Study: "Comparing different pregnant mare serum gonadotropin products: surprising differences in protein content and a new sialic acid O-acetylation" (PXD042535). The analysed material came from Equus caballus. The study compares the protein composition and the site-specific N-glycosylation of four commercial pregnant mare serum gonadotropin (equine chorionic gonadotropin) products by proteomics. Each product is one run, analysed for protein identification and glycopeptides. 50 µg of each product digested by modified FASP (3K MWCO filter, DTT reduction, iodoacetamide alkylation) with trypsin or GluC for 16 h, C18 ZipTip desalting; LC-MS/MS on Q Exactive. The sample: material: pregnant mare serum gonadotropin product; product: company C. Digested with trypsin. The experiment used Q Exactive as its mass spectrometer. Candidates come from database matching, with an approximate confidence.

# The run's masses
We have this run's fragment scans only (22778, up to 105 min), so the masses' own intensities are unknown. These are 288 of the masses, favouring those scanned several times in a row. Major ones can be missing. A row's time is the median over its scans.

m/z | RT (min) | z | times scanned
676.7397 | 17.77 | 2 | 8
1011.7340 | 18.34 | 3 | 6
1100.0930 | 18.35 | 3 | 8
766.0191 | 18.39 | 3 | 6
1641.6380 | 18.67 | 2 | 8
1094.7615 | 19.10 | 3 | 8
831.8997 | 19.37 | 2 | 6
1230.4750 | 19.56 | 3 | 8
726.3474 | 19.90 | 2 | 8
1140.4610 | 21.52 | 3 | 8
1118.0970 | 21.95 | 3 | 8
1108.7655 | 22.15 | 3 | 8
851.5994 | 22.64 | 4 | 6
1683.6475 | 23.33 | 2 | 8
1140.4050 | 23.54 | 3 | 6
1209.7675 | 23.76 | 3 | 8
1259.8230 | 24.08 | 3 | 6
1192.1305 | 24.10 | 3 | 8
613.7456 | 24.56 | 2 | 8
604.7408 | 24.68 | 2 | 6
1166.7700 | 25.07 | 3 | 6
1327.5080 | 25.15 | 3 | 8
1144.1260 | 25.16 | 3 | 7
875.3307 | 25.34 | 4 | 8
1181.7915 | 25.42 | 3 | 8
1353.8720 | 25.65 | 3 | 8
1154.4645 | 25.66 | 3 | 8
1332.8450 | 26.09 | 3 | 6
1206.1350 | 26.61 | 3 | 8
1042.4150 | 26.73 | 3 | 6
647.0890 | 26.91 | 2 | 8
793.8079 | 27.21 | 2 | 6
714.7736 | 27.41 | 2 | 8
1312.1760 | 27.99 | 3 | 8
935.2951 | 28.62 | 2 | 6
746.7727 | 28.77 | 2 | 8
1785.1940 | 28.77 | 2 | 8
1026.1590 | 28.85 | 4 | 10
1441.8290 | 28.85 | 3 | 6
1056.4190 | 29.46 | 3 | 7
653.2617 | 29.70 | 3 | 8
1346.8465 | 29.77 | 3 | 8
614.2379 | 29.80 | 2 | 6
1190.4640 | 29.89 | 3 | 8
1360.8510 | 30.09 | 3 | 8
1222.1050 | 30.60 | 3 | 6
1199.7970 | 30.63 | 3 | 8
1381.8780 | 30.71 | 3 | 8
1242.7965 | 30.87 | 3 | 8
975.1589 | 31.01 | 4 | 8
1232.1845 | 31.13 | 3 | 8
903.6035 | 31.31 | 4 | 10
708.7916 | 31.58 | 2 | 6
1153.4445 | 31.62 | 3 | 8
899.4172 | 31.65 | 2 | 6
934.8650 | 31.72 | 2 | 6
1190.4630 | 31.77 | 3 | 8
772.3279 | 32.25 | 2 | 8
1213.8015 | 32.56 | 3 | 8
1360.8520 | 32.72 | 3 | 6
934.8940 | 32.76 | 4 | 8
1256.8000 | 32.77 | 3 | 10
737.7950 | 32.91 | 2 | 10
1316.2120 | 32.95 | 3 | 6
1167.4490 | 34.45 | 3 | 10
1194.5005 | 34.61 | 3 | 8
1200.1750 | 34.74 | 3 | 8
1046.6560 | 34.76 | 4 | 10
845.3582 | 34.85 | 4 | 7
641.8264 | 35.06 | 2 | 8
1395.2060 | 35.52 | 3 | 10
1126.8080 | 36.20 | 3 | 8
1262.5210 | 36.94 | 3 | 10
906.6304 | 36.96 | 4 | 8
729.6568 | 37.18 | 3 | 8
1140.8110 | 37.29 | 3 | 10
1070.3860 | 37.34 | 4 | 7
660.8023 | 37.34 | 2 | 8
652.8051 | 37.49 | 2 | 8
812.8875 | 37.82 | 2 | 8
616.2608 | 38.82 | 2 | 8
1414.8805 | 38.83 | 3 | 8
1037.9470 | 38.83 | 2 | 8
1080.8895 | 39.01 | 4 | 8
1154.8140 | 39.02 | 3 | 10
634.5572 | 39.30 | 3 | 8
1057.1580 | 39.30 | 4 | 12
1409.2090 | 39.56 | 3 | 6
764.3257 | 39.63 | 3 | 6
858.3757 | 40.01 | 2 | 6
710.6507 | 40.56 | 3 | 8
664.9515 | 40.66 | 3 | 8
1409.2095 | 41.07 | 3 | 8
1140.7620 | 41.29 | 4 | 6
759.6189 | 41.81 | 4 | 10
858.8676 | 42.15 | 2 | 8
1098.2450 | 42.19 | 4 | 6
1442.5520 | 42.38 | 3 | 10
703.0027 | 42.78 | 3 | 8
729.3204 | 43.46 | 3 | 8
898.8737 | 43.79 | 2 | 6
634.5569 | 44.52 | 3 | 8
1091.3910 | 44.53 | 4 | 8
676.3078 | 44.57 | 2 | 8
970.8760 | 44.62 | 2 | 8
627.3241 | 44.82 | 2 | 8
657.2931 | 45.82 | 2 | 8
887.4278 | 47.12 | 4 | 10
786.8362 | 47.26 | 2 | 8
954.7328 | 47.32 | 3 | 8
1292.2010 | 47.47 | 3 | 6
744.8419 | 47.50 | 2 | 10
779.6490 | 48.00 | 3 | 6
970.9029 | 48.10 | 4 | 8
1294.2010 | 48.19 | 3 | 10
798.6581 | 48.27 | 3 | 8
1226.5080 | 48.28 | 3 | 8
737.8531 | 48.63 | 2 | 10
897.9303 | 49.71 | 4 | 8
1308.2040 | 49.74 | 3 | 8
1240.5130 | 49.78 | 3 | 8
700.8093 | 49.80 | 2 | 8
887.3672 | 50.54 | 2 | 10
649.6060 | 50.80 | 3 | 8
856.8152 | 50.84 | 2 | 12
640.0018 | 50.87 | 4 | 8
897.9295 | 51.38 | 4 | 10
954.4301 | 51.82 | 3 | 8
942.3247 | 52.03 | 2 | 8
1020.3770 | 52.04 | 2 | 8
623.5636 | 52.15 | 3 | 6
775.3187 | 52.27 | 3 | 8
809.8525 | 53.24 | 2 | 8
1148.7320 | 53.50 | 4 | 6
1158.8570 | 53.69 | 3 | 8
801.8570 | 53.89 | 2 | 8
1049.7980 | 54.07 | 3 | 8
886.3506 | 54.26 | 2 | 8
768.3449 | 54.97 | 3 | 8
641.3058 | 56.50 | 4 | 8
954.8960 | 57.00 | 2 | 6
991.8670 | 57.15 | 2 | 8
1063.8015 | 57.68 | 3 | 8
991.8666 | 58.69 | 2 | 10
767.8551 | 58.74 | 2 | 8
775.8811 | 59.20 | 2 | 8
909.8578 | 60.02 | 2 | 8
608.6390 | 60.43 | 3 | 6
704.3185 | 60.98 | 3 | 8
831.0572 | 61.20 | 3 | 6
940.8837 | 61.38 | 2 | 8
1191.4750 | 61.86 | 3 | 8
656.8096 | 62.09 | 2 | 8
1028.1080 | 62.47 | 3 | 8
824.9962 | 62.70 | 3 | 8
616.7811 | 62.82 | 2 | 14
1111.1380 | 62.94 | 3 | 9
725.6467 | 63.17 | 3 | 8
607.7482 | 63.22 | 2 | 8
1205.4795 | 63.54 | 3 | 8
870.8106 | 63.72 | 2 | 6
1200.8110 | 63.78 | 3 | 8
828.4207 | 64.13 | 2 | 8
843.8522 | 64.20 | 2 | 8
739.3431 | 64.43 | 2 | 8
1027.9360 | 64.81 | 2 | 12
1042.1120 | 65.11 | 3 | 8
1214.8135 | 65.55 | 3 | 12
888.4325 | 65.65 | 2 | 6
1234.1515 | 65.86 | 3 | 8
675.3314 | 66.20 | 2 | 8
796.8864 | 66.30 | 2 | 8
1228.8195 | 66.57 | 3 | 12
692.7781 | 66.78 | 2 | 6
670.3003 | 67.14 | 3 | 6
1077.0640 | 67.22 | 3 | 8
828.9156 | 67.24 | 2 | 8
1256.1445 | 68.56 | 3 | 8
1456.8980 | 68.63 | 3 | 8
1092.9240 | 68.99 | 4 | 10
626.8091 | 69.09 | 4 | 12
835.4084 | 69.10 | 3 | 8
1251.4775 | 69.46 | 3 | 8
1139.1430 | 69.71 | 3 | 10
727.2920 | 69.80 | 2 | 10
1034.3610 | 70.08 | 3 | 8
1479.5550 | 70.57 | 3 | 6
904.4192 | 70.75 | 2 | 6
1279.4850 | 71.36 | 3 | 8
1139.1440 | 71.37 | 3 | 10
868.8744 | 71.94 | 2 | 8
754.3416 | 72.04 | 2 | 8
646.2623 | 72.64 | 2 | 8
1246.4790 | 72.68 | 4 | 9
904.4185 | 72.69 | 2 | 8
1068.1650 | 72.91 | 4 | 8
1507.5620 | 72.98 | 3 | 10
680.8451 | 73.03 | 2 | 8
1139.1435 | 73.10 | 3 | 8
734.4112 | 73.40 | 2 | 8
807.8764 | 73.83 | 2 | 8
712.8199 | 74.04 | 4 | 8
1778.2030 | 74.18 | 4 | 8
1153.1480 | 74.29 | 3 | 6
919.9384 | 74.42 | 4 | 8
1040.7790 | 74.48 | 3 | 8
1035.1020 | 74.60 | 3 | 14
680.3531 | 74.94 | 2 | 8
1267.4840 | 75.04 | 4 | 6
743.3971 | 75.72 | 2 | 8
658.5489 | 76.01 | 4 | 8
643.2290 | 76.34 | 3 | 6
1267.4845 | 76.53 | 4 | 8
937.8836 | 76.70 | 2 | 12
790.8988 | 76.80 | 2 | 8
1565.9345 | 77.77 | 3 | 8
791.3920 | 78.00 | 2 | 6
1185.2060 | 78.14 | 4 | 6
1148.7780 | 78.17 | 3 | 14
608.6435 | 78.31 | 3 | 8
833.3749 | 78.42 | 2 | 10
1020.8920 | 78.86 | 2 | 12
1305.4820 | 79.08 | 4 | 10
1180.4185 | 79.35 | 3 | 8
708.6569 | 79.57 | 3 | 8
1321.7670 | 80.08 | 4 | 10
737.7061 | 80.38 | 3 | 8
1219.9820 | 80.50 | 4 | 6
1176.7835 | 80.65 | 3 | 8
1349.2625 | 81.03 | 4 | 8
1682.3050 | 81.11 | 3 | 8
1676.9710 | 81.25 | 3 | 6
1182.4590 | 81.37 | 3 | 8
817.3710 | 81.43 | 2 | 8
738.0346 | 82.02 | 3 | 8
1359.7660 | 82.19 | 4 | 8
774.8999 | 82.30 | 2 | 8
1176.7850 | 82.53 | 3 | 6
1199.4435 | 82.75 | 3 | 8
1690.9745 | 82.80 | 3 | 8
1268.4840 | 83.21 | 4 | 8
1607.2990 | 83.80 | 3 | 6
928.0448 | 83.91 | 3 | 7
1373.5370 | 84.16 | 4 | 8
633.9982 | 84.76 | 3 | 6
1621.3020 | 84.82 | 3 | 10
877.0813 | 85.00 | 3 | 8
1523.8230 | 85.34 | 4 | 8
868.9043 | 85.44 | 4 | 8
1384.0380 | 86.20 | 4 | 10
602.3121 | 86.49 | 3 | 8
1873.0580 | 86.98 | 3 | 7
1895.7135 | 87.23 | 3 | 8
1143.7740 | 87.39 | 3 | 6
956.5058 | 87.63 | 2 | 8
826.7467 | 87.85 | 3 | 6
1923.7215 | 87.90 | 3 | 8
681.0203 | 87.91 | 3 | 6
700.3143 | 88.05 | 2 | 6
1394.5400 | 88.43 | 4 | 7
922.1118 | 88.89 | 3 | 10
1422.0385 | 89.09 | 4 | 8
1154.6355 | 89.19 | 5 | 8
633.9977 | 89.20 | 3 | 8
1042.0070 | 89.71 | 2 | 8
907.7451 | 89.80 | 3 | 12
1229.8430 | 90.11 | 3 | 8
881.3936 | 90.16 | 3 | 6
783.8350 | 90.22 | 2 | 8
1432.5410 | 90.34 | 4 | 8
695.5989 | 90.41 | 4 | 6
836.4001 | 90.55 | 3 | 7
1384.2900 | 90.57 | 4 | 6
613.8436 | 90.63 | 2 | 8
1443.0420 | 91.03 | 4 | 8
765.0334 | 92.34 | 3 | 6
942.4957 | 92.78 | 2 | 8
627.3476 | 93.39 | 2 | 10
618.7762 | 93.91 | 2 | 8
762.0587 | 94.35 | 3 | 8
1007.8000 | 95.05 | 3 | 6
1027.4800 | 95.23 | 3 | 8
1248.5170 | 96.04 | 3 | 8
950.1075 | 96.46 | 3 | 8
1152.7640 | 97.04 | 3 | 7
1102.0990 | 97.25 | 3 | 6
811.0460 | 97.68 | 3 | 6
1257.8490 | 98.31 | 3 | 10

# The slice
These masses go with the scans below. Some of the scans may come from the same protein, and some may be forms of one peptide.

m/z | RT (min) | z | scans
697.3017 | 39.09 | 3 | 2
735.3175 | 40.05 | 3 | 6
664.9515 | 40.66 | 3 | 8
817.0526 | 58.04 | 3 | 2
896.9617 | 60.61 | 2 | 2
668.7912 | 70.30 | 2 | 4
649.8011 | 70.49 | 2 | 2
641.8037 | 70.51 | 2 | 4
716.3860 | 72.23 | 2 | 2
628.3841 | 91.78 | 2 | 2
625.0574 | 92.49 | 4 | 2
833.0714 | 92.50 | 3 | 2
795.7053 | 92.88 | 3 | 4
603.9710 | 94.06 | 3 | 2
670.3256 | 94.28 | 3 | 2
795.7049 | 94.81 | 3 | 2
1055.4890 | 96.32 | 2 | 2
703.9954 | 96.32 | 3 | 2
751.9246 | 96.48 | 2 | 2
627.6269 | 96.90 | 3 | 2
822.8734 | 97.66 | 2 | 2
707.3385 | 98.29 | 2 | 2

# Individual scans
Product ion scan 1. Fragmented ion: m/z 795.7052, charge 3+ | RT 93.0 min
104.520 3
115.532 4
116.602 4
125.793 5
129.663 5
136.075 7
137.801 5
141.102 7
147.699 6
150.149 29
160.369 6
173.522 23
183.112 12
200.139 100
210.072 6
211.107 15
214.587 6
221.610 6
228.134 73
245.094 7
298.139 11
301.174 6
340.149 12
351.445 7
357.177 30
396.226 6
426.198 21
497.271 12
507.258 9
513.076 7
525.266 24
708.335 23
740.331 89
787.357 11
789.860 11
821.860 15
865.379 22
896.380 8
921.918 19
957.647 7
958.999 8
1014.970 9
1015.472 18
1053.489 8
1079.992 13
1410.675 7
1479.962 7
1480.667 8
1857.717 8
Explained peaks: {"imm Y": 136.075, "a2": 200.139, "b2-17": 211.107, "b2": 228.134, "int PM(ox)": 245.094, "b3-17": 340.149, "b3": 357.177, "b4-18": 426.198, "y4": 507.258, "b5-18": 525.266, "y12-64^2": 708.335, "y12^2": 740.331, "y13-64^2": 789.860, "y13^2": 821.860, "y14^2": 865.379, "y15^2": 921.918, "y17^2": 1014.970, "y17^2 isotope": 1015.472}
Candidate peptides: {"NLESVLSYPM(ox)NFAC(cam)VHQTMK": 0.85}
From: Serpin family G member 1 (SERPING1, F7CZW9)

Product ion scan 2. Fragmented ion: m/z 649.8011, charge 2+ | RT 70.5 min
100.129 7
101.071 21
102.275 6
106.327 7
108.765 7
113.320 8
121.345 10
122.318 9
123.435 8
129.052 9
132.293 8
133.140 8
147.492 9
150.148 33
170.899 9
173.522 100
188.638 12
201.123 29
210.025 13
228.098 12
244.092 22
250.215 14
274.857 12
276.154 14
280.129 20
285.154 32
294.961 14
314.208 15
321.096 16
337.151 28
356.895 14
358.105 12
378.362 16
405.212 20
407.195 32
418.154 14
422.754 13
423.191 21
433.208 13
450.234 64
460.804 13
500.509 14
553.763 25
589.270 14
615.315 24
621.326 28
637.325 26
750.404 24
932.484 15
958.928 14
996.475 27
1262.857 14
Explained peaks: {"imm Q": 101.071, "y2": 276.154, "b4": 418.154, "y3": 423.191, "y9-18^2": 553.763, "y5": 637.325, "y6": 750.404, "y8": 996.475}
Candidate peptides: {"SSQDMLTIM(ox)EK": 0.90, "SSQDM(ox)LTIMEK": 0.05}
Positional isomers that this scan does not fully resolve.
From: Serpin family G member 1 (SERPING1, F7CZW9)

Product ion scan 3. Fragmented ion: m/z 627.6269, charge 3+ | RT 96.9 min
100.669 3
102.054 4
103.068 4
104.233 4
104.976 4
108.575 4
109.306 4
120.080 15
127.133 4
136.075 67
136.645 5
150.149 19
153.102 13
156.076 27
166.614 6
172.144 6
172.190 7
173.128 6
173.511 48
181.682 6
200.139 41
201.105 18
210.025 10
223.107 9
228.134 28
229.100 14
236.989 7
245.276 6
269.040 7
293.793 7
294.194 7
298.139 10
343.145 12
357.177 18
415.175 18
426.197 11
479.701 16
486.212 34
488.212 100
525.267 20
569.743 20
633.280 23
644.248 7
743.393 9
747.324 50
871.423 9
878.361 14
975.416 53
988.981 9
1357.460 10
Compared with scan 1, this peptide measures about 504.23 Da lighter. Recurring here: scan 1's b2 and b3. Shifted by that mass, divided by the ion's charge: scan 1's y12^2 to 488.212 (y8^2 here), y13^2 to 569.743 (y9^2 here).
Explained peaks: {"imm E": 102.054, "imm F": 120.080, "imm Y": 136.075, "y1": 156.076, "a2": 200.139, "int PM-28": 201.105, "b2": 228.134, "int PM": 229.100, "int PMN": 343.145, "b3": 357.177, "y3": 415.175, "b4-18": 426.197, "y8-17^2": 479.701, "y4": 486.212, "y8^2": 488.212, "b5-18": 525.267, "y9^2": 569.743, "y5": 633.280, "b7": 743.393, "y6": 747.324, "y7": 878.361, "y8": 975.416}
Candidate peptides: {"NLESVLSYPMNFAC(cam)VH": 0.99}
From: Serpin family G member 1 (SERPING1, F7CZW9)

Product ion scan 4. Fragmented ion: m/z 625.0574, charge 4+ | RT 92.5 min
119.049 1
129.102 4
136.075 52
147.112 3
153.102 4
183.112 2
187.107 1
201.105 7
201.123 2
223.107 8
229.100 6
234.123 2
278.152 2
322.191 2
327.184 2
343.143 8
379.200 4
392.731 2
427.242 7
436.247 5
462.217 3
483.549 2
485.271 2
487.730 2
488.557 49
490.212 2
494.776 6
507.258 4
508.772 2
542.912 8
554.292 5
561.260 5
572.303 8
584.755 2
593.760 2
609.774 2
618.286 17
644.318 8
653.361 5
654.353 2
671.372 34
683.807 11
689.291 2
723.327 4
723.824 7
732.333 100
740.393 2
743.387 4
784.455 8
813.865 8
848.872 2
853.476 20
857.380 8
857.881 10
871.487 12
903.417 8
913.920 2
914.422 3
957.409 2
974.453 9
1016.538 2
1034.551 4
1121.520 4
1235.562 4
Explained peaks: {"y1-18": 129.102, "imm Y": 136.075, "y1": 147.112, "int LS-18": 183.112, "int SV": 187.107, "int PM-28": 201.105, "int LS": 201.123, "int PM": 229.100, "y2": 278.152, "b6-18^2": 327.184, "int PMN": 343.143, "y3": 379.200, "b7^2": 392.731, "b8-18^2": 427.242, "b8^2": 436.247, "b4": 485.271, "y8^2": 487.730, "y12^3": 488.557, "int PMNF": 490.212, "y4": 507.258, "b9-18^2": 508.772, "y13^3": 542.912, "b5-18": 554.292, "y9^2": 561.260, "b5": 572.303, "y10-17^2": 609.774, "y10^2": 618.286, "y5": 644.318, "b6-18": 653.361, "b6": 671.372, "y11^2": 683.807, "y12-18^2": 723.327, "y12-17^2": 723.824, "y12^2": 732.333, "y6": 743.387, "b7": 784.455, "y13^2": 813.865, "y14-17^2": 848.872, "b8-18": 853.476, "y14^2": 857.380, "y14^2 isotope": 857.881, "b8": 871.487, "y7": 903.417, "y15^2": 913.920, "y15^2 isotope": 914.422, "y8": 974.453, "b9-18": 1016.538, "b9": 1034.551, "y9": 1121.520, "y10": 1235.562}
Candidate peptides: {"KNLESVLSYPMNFAC(cam)VHQTMK": 0.99}
From: Serpin family G member 1 (SERPING1, F7CZW9)

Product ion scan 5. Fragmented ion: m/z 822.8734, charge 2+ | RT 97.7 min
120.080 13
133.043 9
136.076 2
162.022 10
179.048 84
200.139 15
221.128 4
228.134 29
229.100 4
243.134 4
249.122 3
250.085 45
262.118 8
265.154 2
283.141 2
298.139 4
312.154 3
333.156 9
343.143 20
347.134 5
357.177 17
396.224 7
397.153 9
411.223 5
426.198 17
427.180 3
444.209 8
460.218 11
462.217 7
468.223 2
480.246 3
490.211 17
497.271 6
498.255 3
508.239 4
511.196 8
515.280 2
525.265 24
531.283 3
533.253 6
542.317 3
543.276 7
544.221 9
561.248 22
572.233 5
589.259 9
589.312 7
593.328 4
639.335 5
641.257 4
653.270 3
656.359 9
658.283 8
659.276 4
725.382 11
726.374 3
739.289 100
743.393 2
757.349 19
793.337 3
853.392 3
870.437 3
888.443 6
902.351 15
Compared with scan 3, this peptide measures about 236.13 Da lighter. The peaks in common include scan 3's b2, b3 and b7. Moved by the same mass: that scan's y3 to 179.048 (y1 here), y4 to 250.085 (y2 here), y5 to 397.153 (y3 here), y6 to 511.196 (y4 here), y8 to 739.289 (y6 here).
Explained peaks: {"imm F": 120.080, "imm C(cam)": 133.043, "imm Y": 136.076, "y1": 179.048, "a2": 200.139, "b2": 228.134, "int PM": 229.100, "int LE": 243.134, "y2": 250.085, "int NF": 262.118, "int NFA": 333.156, "int PMN": 343.143, "b3": 357.177, "y3": 397.153, "b4-18": 426.198, "b4-17": 427.180, "b4": 444.209, "int PMNF": 490.211, "y4": 511.196, "a5": 515.280, "b5-18": 525.265, "b5": 543.276, "int PMNFA": 561.248, "b6-17": 639.335, "b6": 656.359, "b7-18": 725.382, "y6": 739.289, "b7": 743.393, "b8-18": 888.443, "y7": 902.351}
Candidate peptides: {"NLESVLSYPMNFAC(cam)": 0.99}
From: Serpin family G member 1 (SERPING1, F7CZW9)

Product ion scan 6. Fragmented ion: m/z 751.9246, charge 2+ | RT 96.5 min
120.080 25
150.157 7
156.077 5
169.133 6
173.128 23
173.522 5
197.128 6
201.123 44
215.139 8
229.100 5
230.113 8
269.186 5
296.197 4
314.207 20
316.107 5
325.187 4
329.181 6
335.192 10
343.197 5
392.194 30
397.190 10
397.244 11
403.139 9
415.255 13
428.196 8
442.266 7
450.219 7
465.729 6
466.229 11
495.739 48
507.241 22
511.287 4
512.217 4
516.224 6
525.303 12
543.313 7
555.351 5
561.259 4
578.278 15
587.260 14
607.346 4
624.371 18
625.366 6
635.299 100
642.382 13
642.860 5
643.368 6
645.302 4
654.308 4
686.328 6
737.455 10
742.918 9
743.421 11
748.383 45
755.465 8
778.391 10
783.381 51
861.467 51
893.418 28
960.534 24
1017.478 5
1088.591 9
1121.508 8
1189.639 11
Explained peaks: {"a2": 173.128, "int LT-18": 197.128, "b2": 201.123, "int LT": 215.139, "int TQ": 230.113, "b3-18": 296.197, "b3": 314.207, "int LTQ-18": 325.187, "int TQV": 329.181, "y3": 335.192, "int LTQ": 343.197, "b4-18": 397.244, "b4": 415.255, "int LTQV": 442.266, "y4": 450.219, "y5": 507.241, "b5-18": 525.303, "b5": 543.313, "y6": 578.278, "b6-18": 624.371, "y7": 635.299, "b6": 642.382, "y13-18^2": 642.860, "b7-18": 737.455, "p-18^2": 742.918, "p-18^2 isotope": 743.421, "y8": 748.383, "b7": 755.465, "y9": 861.467, "y10": 960.534, "y11": 1088.591, "y12": 1189.639}
Candidate peptides: {"SLLTQVLLGAGDSTK": 0.99}
From: Serpin family G member 1 (SERPING1, F7CZW9)

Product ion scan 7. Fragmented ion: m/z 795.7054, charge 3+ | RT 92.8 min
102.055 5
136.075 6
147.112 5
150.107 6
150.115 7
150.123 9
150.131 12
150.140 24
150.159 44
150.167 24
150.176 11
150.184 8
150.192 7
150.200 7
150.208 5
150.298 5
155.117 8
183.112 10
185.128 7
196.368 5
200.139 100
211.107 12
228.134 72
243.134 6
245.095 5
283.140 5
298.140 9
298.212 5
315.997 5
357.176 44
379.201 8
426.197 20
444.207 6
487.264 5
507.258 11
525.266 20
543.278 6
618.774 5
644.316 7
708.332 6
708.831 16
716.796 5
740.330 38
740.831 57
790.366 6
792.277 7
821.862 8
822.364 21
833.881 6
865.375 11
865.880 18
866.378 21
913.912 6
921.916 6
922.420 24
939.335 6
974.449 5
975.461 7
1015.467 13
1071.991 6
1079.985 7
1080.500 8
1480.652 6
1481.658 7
Same precursor as scan 1 and at about the same time. Shared peaks include that scan's b2, b3, y4, y12^2, y13^2, y14^2 and y15^2.
Explained peaks: {"imm E": 102.055, "imm Y": 136.075, "y1": 147.112, "a2": 200.139, "b2-17": 211.107, "b2": 228.134, "int LE": 243.134, "int PM(ox)": 245.095, "b3": 357.176, "y3": 379.201, "b4-18": 426.197, "b4": 444.207, "y4": 507.258, "b5-18": 525.266, "b5": 543.278, "y5": 644.316, "y12-64^2": 708.332, "y12^2": 740.330, "y12^2 isotope": 740.831, "y13^2": 821.862, "y14^2": 865.375, "y14^2 isotope": 865.880, "y14^2 2nd isotope": 866.378, "y15^2": 921.916, "y8": 974.449}
Candidate peptides: {"NLESVLSYPM(ox)NFAC(cam)VHQTMK": 0.99}
From: Serpin family G member 1 (SERPING1, F7CZW9)

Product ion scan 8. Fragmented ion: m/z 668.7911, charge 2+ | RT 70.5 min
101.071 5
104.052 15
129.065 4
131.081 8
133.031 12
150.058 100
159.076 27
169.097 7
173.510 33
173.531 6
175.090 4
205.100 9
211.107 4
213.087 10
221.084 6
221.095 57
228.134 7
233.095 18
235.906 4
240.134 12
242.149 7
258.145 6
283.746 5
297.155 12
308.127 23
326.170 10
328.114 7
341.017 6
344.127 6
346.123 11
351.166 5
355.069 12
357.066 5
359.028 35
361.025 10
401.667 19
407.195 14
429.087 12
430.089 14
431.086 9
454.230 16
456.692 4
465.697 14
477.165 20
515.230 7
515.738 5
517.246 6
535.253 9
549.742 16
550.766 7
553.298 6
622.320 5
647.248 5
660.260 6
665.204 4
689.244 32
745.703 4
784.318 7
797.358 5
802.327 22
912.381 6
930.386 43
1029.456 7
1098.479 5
Explained peaks: {"imm Q": 101.071, "imm M": 104.052, "int SA-28": 131.081, "y1": 150.058, "int SA": 159.076, "a2": 205.100, "int DP": 213.087, "y2": 221.095, "int QV": 228.134, "b2": 233.095, "int VSA-18": 240.134, "int LQ": 242.149, "int VSA": 258.145, "y3": 308.127, "int PDL": 326.170, "int DPD": 328.114, "b3-18": 344.127, "int TED": 346.123, "y4": 407.195, "int PDLQ": 454.230, "b4": 477.165, "y5-18": 517.246, "y5": 535.253, "int PDLQV": 553.298, "b6": 689.244, "b7-18": 784.318, "b7": 802.327, "b8-18": 912.381, "b8": 930.386, "b9": 1029.456, "b10-18": 1098.479}
Candidate peptides: {"MTEDPDLQVSAM": 0.99}
From: Serpin family G member 1 (SERPING1, F7CZW9)

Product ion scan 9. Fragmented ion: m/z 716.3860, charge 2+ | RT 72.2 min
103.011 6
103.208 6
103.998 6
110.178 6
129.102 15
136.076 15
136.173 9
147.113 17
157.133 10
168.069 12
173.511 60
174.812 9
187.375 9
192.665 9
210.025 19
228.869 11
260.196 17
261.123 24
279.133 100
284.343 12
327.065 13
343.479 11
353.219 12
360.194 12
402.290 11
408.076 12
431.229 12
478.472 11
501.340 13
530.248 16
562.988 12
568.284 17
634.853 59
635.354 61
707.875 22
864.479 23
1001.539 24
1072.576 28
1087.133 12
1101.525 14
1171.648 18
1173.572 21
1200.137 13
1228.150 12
Explained peaks: {"y1-18": 129.102, "imm Y": 136.076, "y1": 147.113, "y2": 260.196, "b2": 261.123, "b3": 360.194, "b4": 431.229, "y4": 501.340, "b9^2": 530.248, "b5": 568.284, "y11^2": 634.853, "y11^2 isotope": 635.354, "p-17^2": 707.875, "y7": 864.479, "y8": 1001.539, "y9": 1072.576, "y10": 1171.648}
Candidate peptides: {"YPVAHFTDQILK": 0.99}
From: Serpin family G member 1 (SERPING1, F7CZW9)

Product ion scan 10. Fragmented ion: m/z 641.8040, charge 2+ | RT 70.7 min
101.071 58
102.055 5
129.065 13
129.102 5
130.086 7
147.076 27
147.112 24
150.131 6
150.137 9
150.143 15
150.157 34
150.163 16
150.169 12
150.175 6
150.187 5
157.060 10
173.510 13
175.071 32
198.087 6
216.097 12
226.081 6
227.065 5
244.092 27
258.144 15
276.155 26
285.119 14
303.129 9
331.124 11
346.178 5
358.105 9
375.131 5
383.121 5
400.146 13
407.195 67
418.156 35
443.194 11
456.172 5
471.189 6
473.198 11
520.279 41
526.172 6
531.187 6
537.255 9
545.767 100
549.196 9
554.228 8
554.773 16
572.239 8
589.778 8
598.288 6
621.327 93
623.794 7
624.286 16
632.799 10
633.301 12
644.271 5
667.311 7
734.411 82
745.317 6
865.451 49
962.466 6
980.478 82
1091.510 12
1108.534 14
Against scan 2, this peptide measures about 15.99 Da lighter. Recurring here: that scan's b4 and y2. Moved by the same mass: that scan's y3 to 407.195, y5 to 621.327, y6 to 734.411, y8 to 980.478.
Explained peaks: {"imm Q": 101.071, "imm E": 102.055, "y1-18": 129.102, "y1-17": 130.086, "a2": 147.076, "y1": 147.112, "b2-18": 157.060, "b2": 175.071, "int SQ-18": 198.087, "int SQ": 216.097, "int QD": 244.092, "y2-18": 258.144, "y2": 276.155, "b3-18": 285.119, "b3": 303.129, "int SQD": 331.124, "int MLT": 346.178, "int QDM": 375.131, "b4-18": 400.146, "y3": 407.195, "b4": 418.156, "y4": 520.279, "b5-18": 531.187, "y9-18^2": 545.767, "b5": 549.196, "y9^2": 554.773, "y10-17^2": 589.778, "y10^2": 598.288, "y5": 621.327, "p-18^2": 632.799, "p-18^2 isotope": 633.301, "b6-18": 644.271, "y6": 734.411, "b7-18": 745.317, "y7": 865.451, "y8-18": 962.466, "y8": 980.478, "y9-17": 1091.510, "y9": 1108.534}
Candidate peptides: {"SSQDMLTIMEK": 0.99}
From: Serpin family G member 1 (SERPING1, F7CZW9)

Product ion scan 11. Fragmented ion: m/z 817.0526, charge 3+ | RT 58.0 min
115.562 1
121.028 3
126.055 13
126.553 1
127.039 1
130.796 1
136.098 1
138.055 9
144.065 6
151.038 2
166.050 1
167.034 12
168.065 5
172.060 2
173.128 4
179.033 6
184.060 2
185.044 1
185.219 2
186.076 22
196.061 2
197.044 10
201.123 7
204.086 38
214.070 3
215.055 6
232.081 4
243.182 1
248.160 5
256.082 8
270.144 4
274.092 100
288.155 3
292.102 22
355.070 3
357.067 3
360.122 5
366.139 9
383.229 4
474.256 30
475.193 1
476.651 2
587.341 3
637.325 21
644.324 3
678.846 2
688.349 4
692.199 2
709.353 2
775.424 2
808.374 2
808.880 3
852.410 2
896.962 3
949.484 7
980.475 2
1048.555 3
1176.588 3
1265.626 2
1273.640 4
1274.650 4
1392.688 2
Explained peaks: {"ox HexNAc fragment": 138.055, "ox HexNAc fragment": 144.065, "ox HexNAc-2H2O": 168.065, "a2": 173.128, "ox HexNAc-H2O": 186.076, "b2": 201.123, "ox HexNAc": 204.086, "y2": 248.160, "b3-18": 270.144, "ox NeuAc-H2O": 274.092, "b3": 288.155, "ox NeuAc": 292.102, "ox HexHexNAc": 366.139, "b4-18": 383.229, "y4": 474.256, "y5": 587.341, "b6": 644.324, "y7": 775.424, "Y0^2": 896.962, "y9": 949.484, "y10": 1048.555, "y13": 1392.688}
Candidate peptides: {"TVSIQDTVSSSTLPETK with O-linked sugar of composition HexNAc1Hex1NeuAc1 (+656.228 Da) (unlocalised)": 0.90}
From: Serpin family G member 1 (SERPING1, F7CZW9)

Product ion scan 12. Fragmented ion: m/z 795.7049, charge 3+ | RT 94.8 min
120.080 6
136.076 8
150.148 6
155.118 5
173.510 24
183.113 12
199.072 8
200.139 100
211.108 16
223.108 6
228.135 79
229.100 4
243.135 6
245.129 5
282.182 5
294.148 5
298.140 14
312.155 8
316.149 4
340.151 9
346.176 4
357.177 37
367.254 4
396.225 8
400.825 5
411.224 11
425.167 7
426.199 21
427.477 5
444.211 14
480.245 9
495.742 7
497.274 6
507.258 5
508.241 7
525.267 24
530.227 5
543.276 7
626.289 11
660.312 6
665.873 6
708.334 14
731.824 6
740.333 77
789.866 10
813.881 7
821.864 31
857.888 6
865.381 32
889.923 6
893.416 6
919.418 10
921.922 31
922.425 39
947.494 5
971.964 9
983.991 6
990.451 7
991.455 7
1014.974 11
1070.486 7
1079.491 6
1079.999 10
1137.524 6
Same precursor as scan 1, but 2 min later. A modification may sit on another residue here, which would move the fragments between the two sites. The peaks in common include scan 1's b2, b3, y12^2, y13^2, y14^2, y15^2 and y17^2.
Explained peaks: {"imm F": 120.080, "imm Y": 136.076, "a2": 200.139, "b2-17": 211.108, "b2": 228.135, "int PM": 229.100, "int LE": 243.135, "y2": 294.148, "int ESV-18": 298.140, "int ESV": 316.149, "b3-17": 340.151, "b3": 357.177, "b4-18": 426.199, "b4": 444.211, "b5-18": 525.267, "b5": 543.276, "y10^2": 626.289, "y5": 660.312, "y12-64^2": 708.334, "y12-17^2": 731.824, "y12^2": 740.333, "y13-64^2": 789.866, "y13^2": 821.864, "y14^2": 865.381, "y15-64^2": 889.923, "y7": 919.418, "y15^2": 921.922, "y15^2 isotope": 922.425, "y8": 990.451, "y8 isotope": 991.455, "y17^2": 1014.974, "y18-18^2": 1070.486, "y18^2": 1079.491, "y18^2 isotope": 1079.999, "y9": 1137.524}
Candidate peptides: {"NLESVLSYPMNFAC(cam)VHQTM(ox)K": 0.98}
From: Serpin family G member 1 (SERPING1, F7CZW9)

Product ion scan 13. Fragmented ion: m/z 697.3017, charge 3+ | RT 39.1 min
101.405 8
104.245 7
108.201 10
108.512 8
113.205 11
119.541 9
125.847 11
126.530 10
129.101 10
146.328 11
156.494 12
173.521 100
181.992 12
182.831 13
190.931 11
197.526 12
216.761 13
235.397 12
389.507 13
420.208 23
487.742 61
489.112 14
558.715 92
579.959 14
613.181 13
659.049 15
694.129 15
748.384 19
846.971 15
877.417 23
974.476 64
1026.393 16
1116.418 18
Explained peaks: {"y1-18": 129.101, "y4": 420.208, "y9^2": 487.742, "b10^2": 558.715, "y7": 748.384, "y8": 877.417, "y9": 974.476, "b10": 1116.418}
Candidate peptides: {"PDDSNHSFTDPESLQGESK": 0.60}
From: Serpin family G member 1 (SERPING1, F7CZW9), if the peptide is right

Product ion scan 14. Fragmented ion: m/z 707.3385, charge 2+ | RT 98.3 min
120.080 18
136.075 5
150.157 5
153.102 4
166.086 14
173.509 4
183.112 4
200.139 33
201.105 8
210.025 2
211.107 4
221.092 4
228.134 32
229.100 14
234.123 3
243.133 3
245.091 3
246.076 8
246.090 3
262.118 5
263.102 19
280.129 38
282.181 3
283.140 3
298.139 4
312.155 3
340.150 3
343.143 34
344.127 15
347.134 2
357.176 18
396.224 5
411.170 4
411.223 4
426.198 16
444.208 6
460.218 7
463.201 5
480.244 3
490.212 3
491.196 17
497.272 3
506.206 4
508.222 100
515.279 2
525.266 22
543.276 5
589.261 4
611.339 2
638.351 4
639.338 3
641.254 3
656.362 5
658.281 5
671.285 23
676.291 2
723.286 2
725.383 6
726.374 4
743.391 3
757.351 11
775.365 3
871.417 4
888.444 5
Compared with scan 5, this peptide measures about 231.07 Da lighter. The peaks in common include scan 5's b2, b3, b4, b5, b6 and b7. Shifted by that mass: that scan's y3 to 166.086 (y1 here), y4 to 280.129 (y2 here), y6 to 508.222 (y4 here), y7 to 671.285 (y5 here).
Explained peaks: {"imm F": 120.080, "imm Y": 136.075, "y1": 166.086, "a2": 200.139, "int PM-28": 201.105, "b2-17": 211.107, "b2": 228.134, "int PM": 229.100, "int LE": 243.133, "int MN": 246.090, "y2-18": 262.118, "y2-17": 263.102, "y2": 280.129, "b3-17": 340.150, "int PMN": 343.143, "b3": 357.176, "y3": 411.170, "b4-18": 426.198, "b4": 444.208, "y4-18": 490.212, "y4-17": 491.196, "int YPMN": 506.206, "y4": 508.222, "a5": 515.279, "b5-18": 525.266, "b5": 543.276, "b6-18": 638.351, "b6-17": 639.338, "b6": 656.362, "y5": 671.285, "b7-18": 725.383, "b7": 743.391, "b8-18": 888.444}
Candidate peptides: {"NLESVLSYPMNF": 0.99}
From: Serpin family G member 1 (SERPING1, F7CZW9)

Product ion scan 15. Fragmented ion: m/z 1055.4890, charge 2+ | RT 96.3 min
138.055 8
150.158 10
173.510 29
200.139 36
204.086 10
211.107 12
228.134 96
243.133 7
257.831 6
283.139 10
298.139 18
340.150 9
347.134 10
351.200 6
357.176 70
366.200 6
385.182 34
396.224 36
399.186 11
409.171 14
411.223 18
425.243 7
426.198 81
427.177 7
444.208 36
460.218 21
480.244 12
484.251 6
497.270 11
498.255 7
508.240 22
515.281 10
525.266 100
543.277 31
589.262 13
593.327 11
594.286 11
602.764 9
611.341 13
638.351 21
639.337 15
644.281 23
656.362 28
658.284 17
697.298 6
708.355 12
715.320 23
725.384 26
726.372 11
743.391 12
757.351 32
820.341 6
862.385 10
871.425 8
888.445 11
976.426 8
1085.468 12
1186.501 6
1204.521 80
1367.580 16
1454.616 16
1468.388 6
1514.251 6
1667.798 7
Compared with scan 3, this peptide measures about 229.10 Da heavier. The peaks in common include that scan's b2, b3 and b7. Shifted by that mass: scan 3's y1 to 385.182 (y3 here), y3 to 644.281 (y5 here), y4 to 715.320 (y6 here), y5 to 862.385 (y7 here), y6 to 976.426 (y8 here).
Explained peaks: {"a2": 200.139, "b2-17": 211.107, "b2": 228.134, "int LE": 243.133, "b3-17": 340.150, "b3": 357.176, "y3": 385.182, "b4-18": 426.198, "b4-17": 427.177, "b4": 444.208, "y4": 484.251, "a5": 515.281, "b5-18": 525.266, "b5": 543.277, "y10^2": 602.764, "b6-18": 638.351, "b6-17": 639.337, "y5": 644.281, "b6": 656.362, "y6": 715.320, "b7-18": 725.384, "b7-17": 726.372, "b7": 743.391, "y7": 862.385, "b8-18": 888.445, "y8": 976.426, "y10-18": 1186.501, "y10": 1204.521, "y11": 1367.580, "y12": 1454.616}
Candidate peptides: {"NLESVLSYPMNFAC(cam)VHQT": 0.99}
From: Serpin family G member 1 (SERPING1, F7CZW9)

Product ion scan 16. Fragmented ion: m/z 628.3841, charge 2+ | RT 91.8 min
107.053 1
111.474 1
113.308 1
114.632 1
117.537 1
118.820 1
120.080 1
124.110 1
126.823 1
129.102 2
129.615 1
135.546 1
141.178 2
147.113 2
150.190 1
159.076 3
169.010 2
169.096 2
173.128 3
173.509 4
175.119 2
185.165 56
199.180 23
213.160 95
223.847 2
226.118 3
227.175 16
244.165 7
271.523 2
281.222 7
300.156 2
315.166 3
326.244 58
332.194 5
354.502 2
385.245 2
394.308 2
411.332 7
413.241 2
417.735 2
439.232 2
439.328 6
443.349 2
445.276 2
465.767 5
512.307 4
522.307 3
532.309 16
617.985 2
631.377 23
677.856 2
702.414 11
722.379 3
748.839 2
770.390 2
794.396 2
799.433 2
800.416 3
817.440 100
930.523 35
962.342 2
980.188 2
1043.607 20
Explained peaks: {"y1-18": 129.102, "y1": 147.113, "a2": 185.165, "int LL-28": 199.180, "b2": 213.160, "int LL": 227.175, "int LN(deam)A": 300.156, "y3-17": 315.166, "b3": 326.244, "y3": 332.194, "a4": 411.332, "int LLN(deam)A": 413.241, "b4": 439.328, "y4": 445.276, "y9^2": 465.767, "y10^2": 522.307, "y5": 532.309, "y6": 631.377, "y7": 702.414, "y8-18": 799.433, "y8-17": 800.416, "y8": 817.440, "y9": 930.523, "y10": 1043.607}
Candidate peptides: {"LVLLN(deam)AVSLNAK": 0.99}
From: Serpin family G member 1 (SERPING1, F7CZW9)

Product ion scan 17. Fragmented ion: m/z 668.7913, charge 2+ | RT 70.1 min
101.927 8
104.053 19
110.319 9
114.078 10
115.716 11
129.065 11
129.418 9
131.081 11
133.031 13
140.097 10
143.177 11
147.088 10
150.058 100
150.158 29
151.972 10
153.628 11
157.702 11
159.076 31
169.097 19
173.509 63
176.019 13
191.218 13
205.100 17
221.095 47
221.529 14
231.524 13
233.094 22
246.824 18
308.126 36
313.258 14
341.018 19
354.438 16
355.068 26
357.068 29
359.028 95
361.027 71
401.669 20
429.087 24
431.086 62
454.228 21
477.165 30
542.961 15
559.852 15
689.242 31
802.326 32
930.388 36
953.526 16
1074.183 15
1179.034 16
Same precursor as scan 8 and at about the same time. The peaks in common include scan 8's b2, b4, b6, b7, b8, y1, y2 and y3.
Explained peaks: {"imm M": 104.053, "y1": 150.058, "a2": 205.100, "y2": 221.095, "b2": 233.094, "y3": 308.126, "int PDLQ": 454.228, "b4": 477.165, "b6": 689.242, "b7": 802.326, "b8": 930.388}
Candidate peptides: {"MTEDPDLQVSAM": 0.99}
From: Serpin family G member 1 (SERPING1, F7CZW9)

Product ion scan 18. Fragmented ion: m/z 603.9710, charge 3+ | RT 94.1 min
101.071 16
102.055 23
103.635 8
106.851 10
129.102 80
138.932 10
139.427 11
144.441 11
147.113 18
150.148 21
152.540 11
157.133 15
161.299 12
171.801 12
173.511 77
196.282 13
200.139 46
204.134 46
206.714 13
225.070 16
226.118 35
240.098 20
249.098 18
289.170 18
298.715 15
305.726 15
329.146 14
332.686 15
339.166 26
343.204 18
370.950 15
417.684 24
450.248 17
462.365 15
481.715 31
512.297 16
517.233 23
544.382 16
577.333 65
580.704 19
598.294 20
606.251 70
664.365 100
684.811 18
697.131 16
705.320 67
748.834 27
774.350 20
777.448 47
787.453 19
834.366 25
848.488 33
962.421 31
Explained peaks: {"imm Q": 101.071, "imm E": 102.055, "y1-18": 129.102, "y1": 147.113, "b2": 249.098, "y5^2": 289.170, "int EQA": 329.146, "y6^2": 332.686, "b7^2": 417.684, "b8^2": 481.715, "b9^2": 517.233, "y5": 577.333, "p-17^3": 598.294, "b5": 606.251, "y6": 664.365, "b6": 705.320, "y7": 777.448, "b7": 834.366, "y8": 848.488, "b8": 962.421}
Candidate peptides: {"(pyro)-QHLEDVEQALSPSVFK": 0.99}
From: Serpin family G member 1 (SERPING1, F7CZW9)

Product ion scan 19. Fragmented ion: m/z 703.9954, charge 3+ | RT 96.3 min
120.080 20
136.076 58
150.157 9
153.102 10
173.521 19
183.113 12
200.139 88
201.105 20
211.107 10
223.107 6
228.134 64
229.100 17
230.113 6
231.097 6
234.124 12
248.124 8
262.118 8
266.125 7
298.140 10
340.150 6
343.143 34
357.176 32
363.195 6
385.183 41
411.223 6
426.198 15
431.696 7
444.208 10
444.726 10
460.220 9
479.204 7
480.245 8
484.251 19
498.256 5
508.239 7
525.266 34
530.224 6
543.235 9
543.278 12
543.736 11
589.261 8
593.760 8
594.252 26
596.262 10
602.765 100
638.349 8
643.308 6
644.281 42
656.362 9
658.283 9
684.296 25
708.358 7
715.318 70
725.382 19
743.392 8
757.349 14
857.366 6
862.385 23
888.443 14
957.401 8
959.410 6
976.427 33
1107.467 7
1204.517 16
Same neutral mass as scan 15, in a different charge state and at about the same time. Shared peaks include scan 15's y3, y4, y5, y6, y7, y8, y10 and y10^2.
Explained peaks: {"imm F": 120.080, "imm Y": 136.076, "a2": 200.139, "int PM-28": 201.105, "b2-17": 211.107, "b2": 228.134, "int PM": 229.100, "y2-18": 230.113, "y2-17": 231.097, "int NF-28": 234.124, "y2": 248.124, "int NF": 262.118, "int HQ": 266.125, "b3-17": 340.150, "int PMN": 343.143, "b3": 357.176, "y3": 385.183, "b4-18": 426.198, "y7^2": 431.696, "b4": 444.208, "y4": 484.251, "b5-18": 525.266, "b5": 543.278, "y10-18^2": 593.760, "y10-17^2": 594.252, "y10^2": 602.765, "b6-18": 638.349, "y5": 644.281, "b6": 656.362, "y11^2": 684.296, "y6": 715.318, "b7-18": 725.382, "b7": 743.392, "y7": 862.385, "b8-18": 888.443, "y8-17": 959.410, "y8": 976.427, "y9": 1107.467, "y10": 1204.517}
Candidate peptides: {"NLESVLSYPMNFAC(cam)VHQT": 0.99}
From: Serpin family G member 1 (SERPING1, F7CZW9)

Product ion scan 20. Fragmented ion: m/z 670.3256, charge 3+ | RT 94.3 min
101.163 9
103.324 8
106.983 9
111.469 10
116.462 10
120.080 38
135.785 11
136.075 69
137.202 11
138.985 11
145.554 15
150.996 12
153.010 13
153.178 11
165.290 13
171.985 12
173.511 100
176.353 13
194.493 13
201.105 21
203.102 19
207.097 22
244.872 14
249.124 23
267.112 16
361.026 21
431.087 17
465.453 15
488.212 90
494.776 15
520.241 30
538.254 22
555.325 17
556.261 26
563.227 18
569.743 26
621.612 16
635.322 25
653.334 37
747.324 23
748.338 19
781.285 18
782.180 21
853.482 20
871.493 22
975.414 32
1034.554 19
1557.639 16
Explained peaks: {"imm F": 120.080, "imm Y": 136.075, "y8^2": 488.212, "y9^2": 569.743, "y6": 747.324, "b8-18": 853.482, "b8": 871.493, "y8": 975.414, "b9": 1034.554}
Candidate peptides: {"KNLESVLSYPMNFAC(cam)VH": 0.50}
From: Serpin family G member 1 (SERPING1, F7CZW9), if the peptide is right

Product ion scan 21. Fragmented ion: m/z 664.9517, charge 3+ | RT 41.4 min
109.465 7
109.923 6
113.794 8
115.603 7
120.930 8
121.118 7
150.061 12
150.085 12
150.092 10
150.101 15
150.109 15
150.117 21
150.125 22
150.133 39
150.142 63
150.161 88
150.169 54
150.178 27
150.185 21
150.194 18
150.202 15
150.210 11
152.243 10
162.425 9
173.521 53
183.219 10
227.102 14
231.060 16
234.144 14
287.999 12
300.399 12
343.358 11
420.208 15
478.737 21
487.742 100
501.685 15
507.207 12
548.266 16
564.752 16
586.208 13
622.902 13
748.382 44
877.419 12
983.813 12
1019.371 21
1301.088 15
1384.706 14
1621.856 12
Explained peaks: {"b2": 231.060, "y2": 234.144, "y4": 420.208, "y9-18^2": 478.737, "y9^2": 487.742, "y5": 548.266, "y7": 748.382, "y8": 877.419, "b9": 1019.371}
Candidate peptides: {"DDSNHSFTDPESLQGESK": 0.90}
From: Serpin family G member 1 (SERPING1, F7CZW9)

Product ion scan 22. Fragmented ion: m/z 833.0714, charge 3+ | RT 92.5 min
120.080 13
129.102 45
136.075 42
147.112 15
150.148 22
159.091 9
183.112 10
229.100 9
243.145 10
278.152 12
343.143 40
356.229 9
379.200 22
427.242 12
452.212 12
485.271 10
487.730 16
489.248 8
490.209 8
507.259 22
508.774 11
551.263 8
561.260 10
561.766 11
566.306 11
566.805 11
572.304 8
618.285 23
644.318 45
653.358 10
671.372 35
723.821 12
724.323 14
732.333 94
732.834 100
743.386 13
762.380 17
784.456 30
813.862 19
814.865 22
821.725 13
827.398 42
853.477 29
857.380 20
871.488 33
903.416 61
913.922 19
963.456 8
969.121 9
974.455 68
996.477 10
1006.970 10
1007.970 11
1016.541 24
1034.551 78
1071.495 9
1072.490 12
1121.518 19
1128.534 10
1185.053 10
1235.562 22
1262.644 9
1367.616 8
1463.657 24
The same neutral mass as scan 4, in a different charge state and at about the same time. The peaks in common include that scan's y9, y9^2, y10, y10^2, y12^2, y13^2, y14^2 and y15^2.
Explained peaks: {"imm F": 120.080, "y1-18": 129.102, "imm Y": 136.075, "y1": 147.112, "int PM": 229.100, "b2": 243.145, "y2": 278.152, "int PMN": 343.143, "b3": 356.229, "y3": 379.200, "b8-18^2": 427.242, "y7^2": 452.212, "b4": 485.271, "y8^2": 487.730, "y4-18": 489.248, "int PMNF": 490.209, "y4": 507.259, "b9-18^2": 508.774, "y9^2": 561.260, "y9^2 isotope": 561.766, "b10^2": 566.306, "b10^2 isotope": 566.805, "b5": 572.304, "y10^2": 618.285, "y5": 644.318, "b6-18": 653.358, "b6": 671.372, "y12-17^2": 723.821, "y12-17^2 isotope": 724.323, "y12^2": 732.333, "y12^2 isotope": 732.834, "y6": 743.386, "b13^2": 762.380, "b7": 784.456, "y13^2": 813.862, "p-17^3": 827.398, "b8-18": 853.477, "y14^2": 857.380, "b8": 871.488, "y7": 903.416, "y15^2": 913.922, "y16^2": 963.456, "y8": 974.455, "y17^2": 1006.970, "b9-18": 1016.541, "b9": 1034.551, "y18^2": 1071.495, "y9": 1121.518, "y20^2": 1185.053, "y10": 1235.562, "b11": 1262.644, "y12": 1463.657}
Candidate peptides: {"KNLESVLSYPMNFAC(cam)VHQTMK": 0.99}
From: Serpin family G member 1 (SERPING1, F7CZW9)

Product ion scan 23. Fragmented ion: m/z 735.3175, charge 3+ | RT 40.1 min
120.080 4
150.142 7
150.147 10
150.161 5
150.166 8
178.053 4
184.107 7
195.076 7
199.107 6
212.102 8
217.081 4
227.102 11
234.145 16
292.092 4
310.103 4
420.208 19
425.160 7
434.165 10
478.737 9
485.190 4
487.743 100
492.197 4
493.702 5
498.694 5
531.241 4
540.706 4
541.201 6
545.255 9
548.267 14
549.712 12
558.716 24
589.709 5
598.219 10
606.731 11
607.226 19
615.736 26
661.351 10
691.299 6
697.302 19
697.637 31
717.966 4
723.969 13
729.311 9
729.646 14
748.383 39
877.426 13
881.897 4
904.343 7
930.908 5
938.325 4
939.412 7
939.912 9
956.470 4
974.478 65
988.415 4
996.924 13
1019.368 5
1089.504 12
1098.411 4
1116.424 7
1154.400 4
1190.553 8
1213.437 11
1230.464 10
Compared with scan 21, the neutral mass is about 211.10 Da heavier. The peaks in common include that scan's y2, y4, y5, y7, y8 and y9^2. Moved by the same mass: scan 21's b9 to 1230.464 (b11 here).
Explained peaks: {"imm F": 120.080, "a2": 184.107, "b2-17": 195.076, "int PE-28": 199.107, "b2": 212.102, "int TD": 217.081, "int PE": 227.102, "y2": 234.145, "b3-17": 310.103, "y4": 420.208, "b8-18^2": 425.160, "b8^2": 434.165, "y9-18^2": 478.737, "y9^2": 487.743, "b9-18^2": 498.694, "y5-17": 531.241, "y10^2": 545.255, "y5": 548.267, "b10-17^2": 549.712, "b11-18^2": 606.731, "b11-17^2": 607.226, "b11^2": 615.736, "y6": 661.351, "y19^3": 697.302, "y19^3 isotope": 697.637, "p-18^3": 729.311, "p-17^3": 729.646, "y7": 748.383, "y8": 877.426, "y16^2": 881.897, "y17^2": 939.412, "y17^2 isotope": 939.912, "y9-18": 956.470, "y9": 974.478, "y18-17^2": 988.415, "y18^2": 996.924, "y10": 1089.504, "b10-17": 1098.411, "y11": 1190.553, "b11-17": 1213.437, "b11": 1230.464}
Candidate peptides: {"NPDDSNHSFTDPESLQGESK": 0.99}
From: Serpin family G member 1 (SERPING1, F7CZW9)

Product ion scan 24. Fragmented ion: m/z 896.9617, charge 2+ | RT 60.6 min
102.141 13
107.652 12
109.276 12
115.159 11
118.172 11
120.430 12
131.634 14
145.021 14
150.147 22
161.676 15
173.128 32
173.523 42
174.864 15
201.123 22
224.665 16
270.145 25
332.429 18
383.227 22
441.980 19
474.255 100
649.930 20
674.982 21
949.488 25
Explained peaks: {"a2": 173.128, "b2": 201.123, "b3-18": 270.145, "b4-18": 383.227, "y4": 474.255, "y9": 949.488}
Candidate peptides: {"TVSIQDTVSSSTLPETK": 0.60}
From: Serpin family G member 1 (SERPING1, F7CZW9), if the peptide is right

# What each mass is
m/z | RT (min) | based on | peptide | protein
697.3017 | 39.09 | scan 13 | PDDSNHSFTDPESLQGESK (uncertain) | SERPING1, if the peptide is right
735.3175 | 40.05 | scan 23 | NPDDSNHSFTDPESLQGESK | SERPING1
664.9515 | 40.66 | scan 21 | DDSNHSFTDPESLQGESK | SERPING1
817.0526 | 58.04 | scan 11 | TVSIQDTVSSSTLPETK and O-linked sugar of composition HexNAc1Hex1NeuAc1 (+656.228 Da), position not fixed by the fragments | SERPING1
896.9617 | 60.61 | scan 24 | TVSIQDTVSSSTLPETK (uncertain) | SERPING1, if the peptide is right
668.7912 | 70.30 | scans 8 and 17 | MTEDPDLQVSAM | SERPING1
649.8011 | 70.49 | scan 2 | SSQDMLTIM(ox)EK (site uncertain) | SERPING1
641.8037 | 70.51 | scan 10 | SSQDMLTIMEK | SERPING1
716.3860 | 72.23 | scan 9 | YPVAHFTDQILK | SERPING1
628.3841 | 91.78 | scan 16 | LVLLN(deam)AVSLNAK | SERPING1
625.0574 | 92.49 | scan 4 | KNLESVLSYPMNFAC(cam)VHQTMK | SERPING1
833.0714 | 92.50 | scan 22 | KNLESVLSYPMNFAC(cam)VHQTMK | SERPING1
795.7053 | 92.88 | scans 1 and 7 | NLESVLSYPM(ox)NFAC(cam)VHQTMK | SERPING1
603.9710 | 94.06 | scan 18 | (pyro)-QHLEDVEQALSPSVFK | SERPING1
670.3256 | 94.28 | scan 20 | KNLESVLSYPMNFAC(cam)VH (only a guess) | SERPING1, if the peptide is right
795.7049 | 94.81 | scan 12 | NLESVLSYPMNFAC(cam)VHQTM(ox)K | SERPING1
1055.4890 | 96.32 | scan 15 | NLESVLSYPMNFAC(cam)VHQT | SERPING1
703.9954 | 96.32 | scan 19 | NLESVLSYPMNFAC(cam)VHQT | SERPING1
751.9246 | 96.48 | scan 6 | SLLTQVLLGAGDSTK | SERPING1
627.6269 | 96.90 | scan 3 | NLESVLSYPMNFAC(cam)VH | SERPING1
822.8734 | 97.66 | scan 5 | NLESVLSYPMNFAC(cam) | SERPING1
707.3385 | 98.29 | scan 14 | NLESVLSYPMNF | SERPING1

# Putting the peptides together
- Scans 1, 2, 3, 4, 5, 6, 7, 8, 9, 10, 11, 12, 14, 15, 16, 17, 18, 19, 21, 22 and 23: 15 peptides of Serpin family G member 1 (SERPING1, F7CZW9). These scans cover residues 116-135, 149-165, 244-279, 355-366, 398-409, 433-448, 473-483 and 498-509 of its 568 residues. Scans 13, 20 and 24 may belong here too.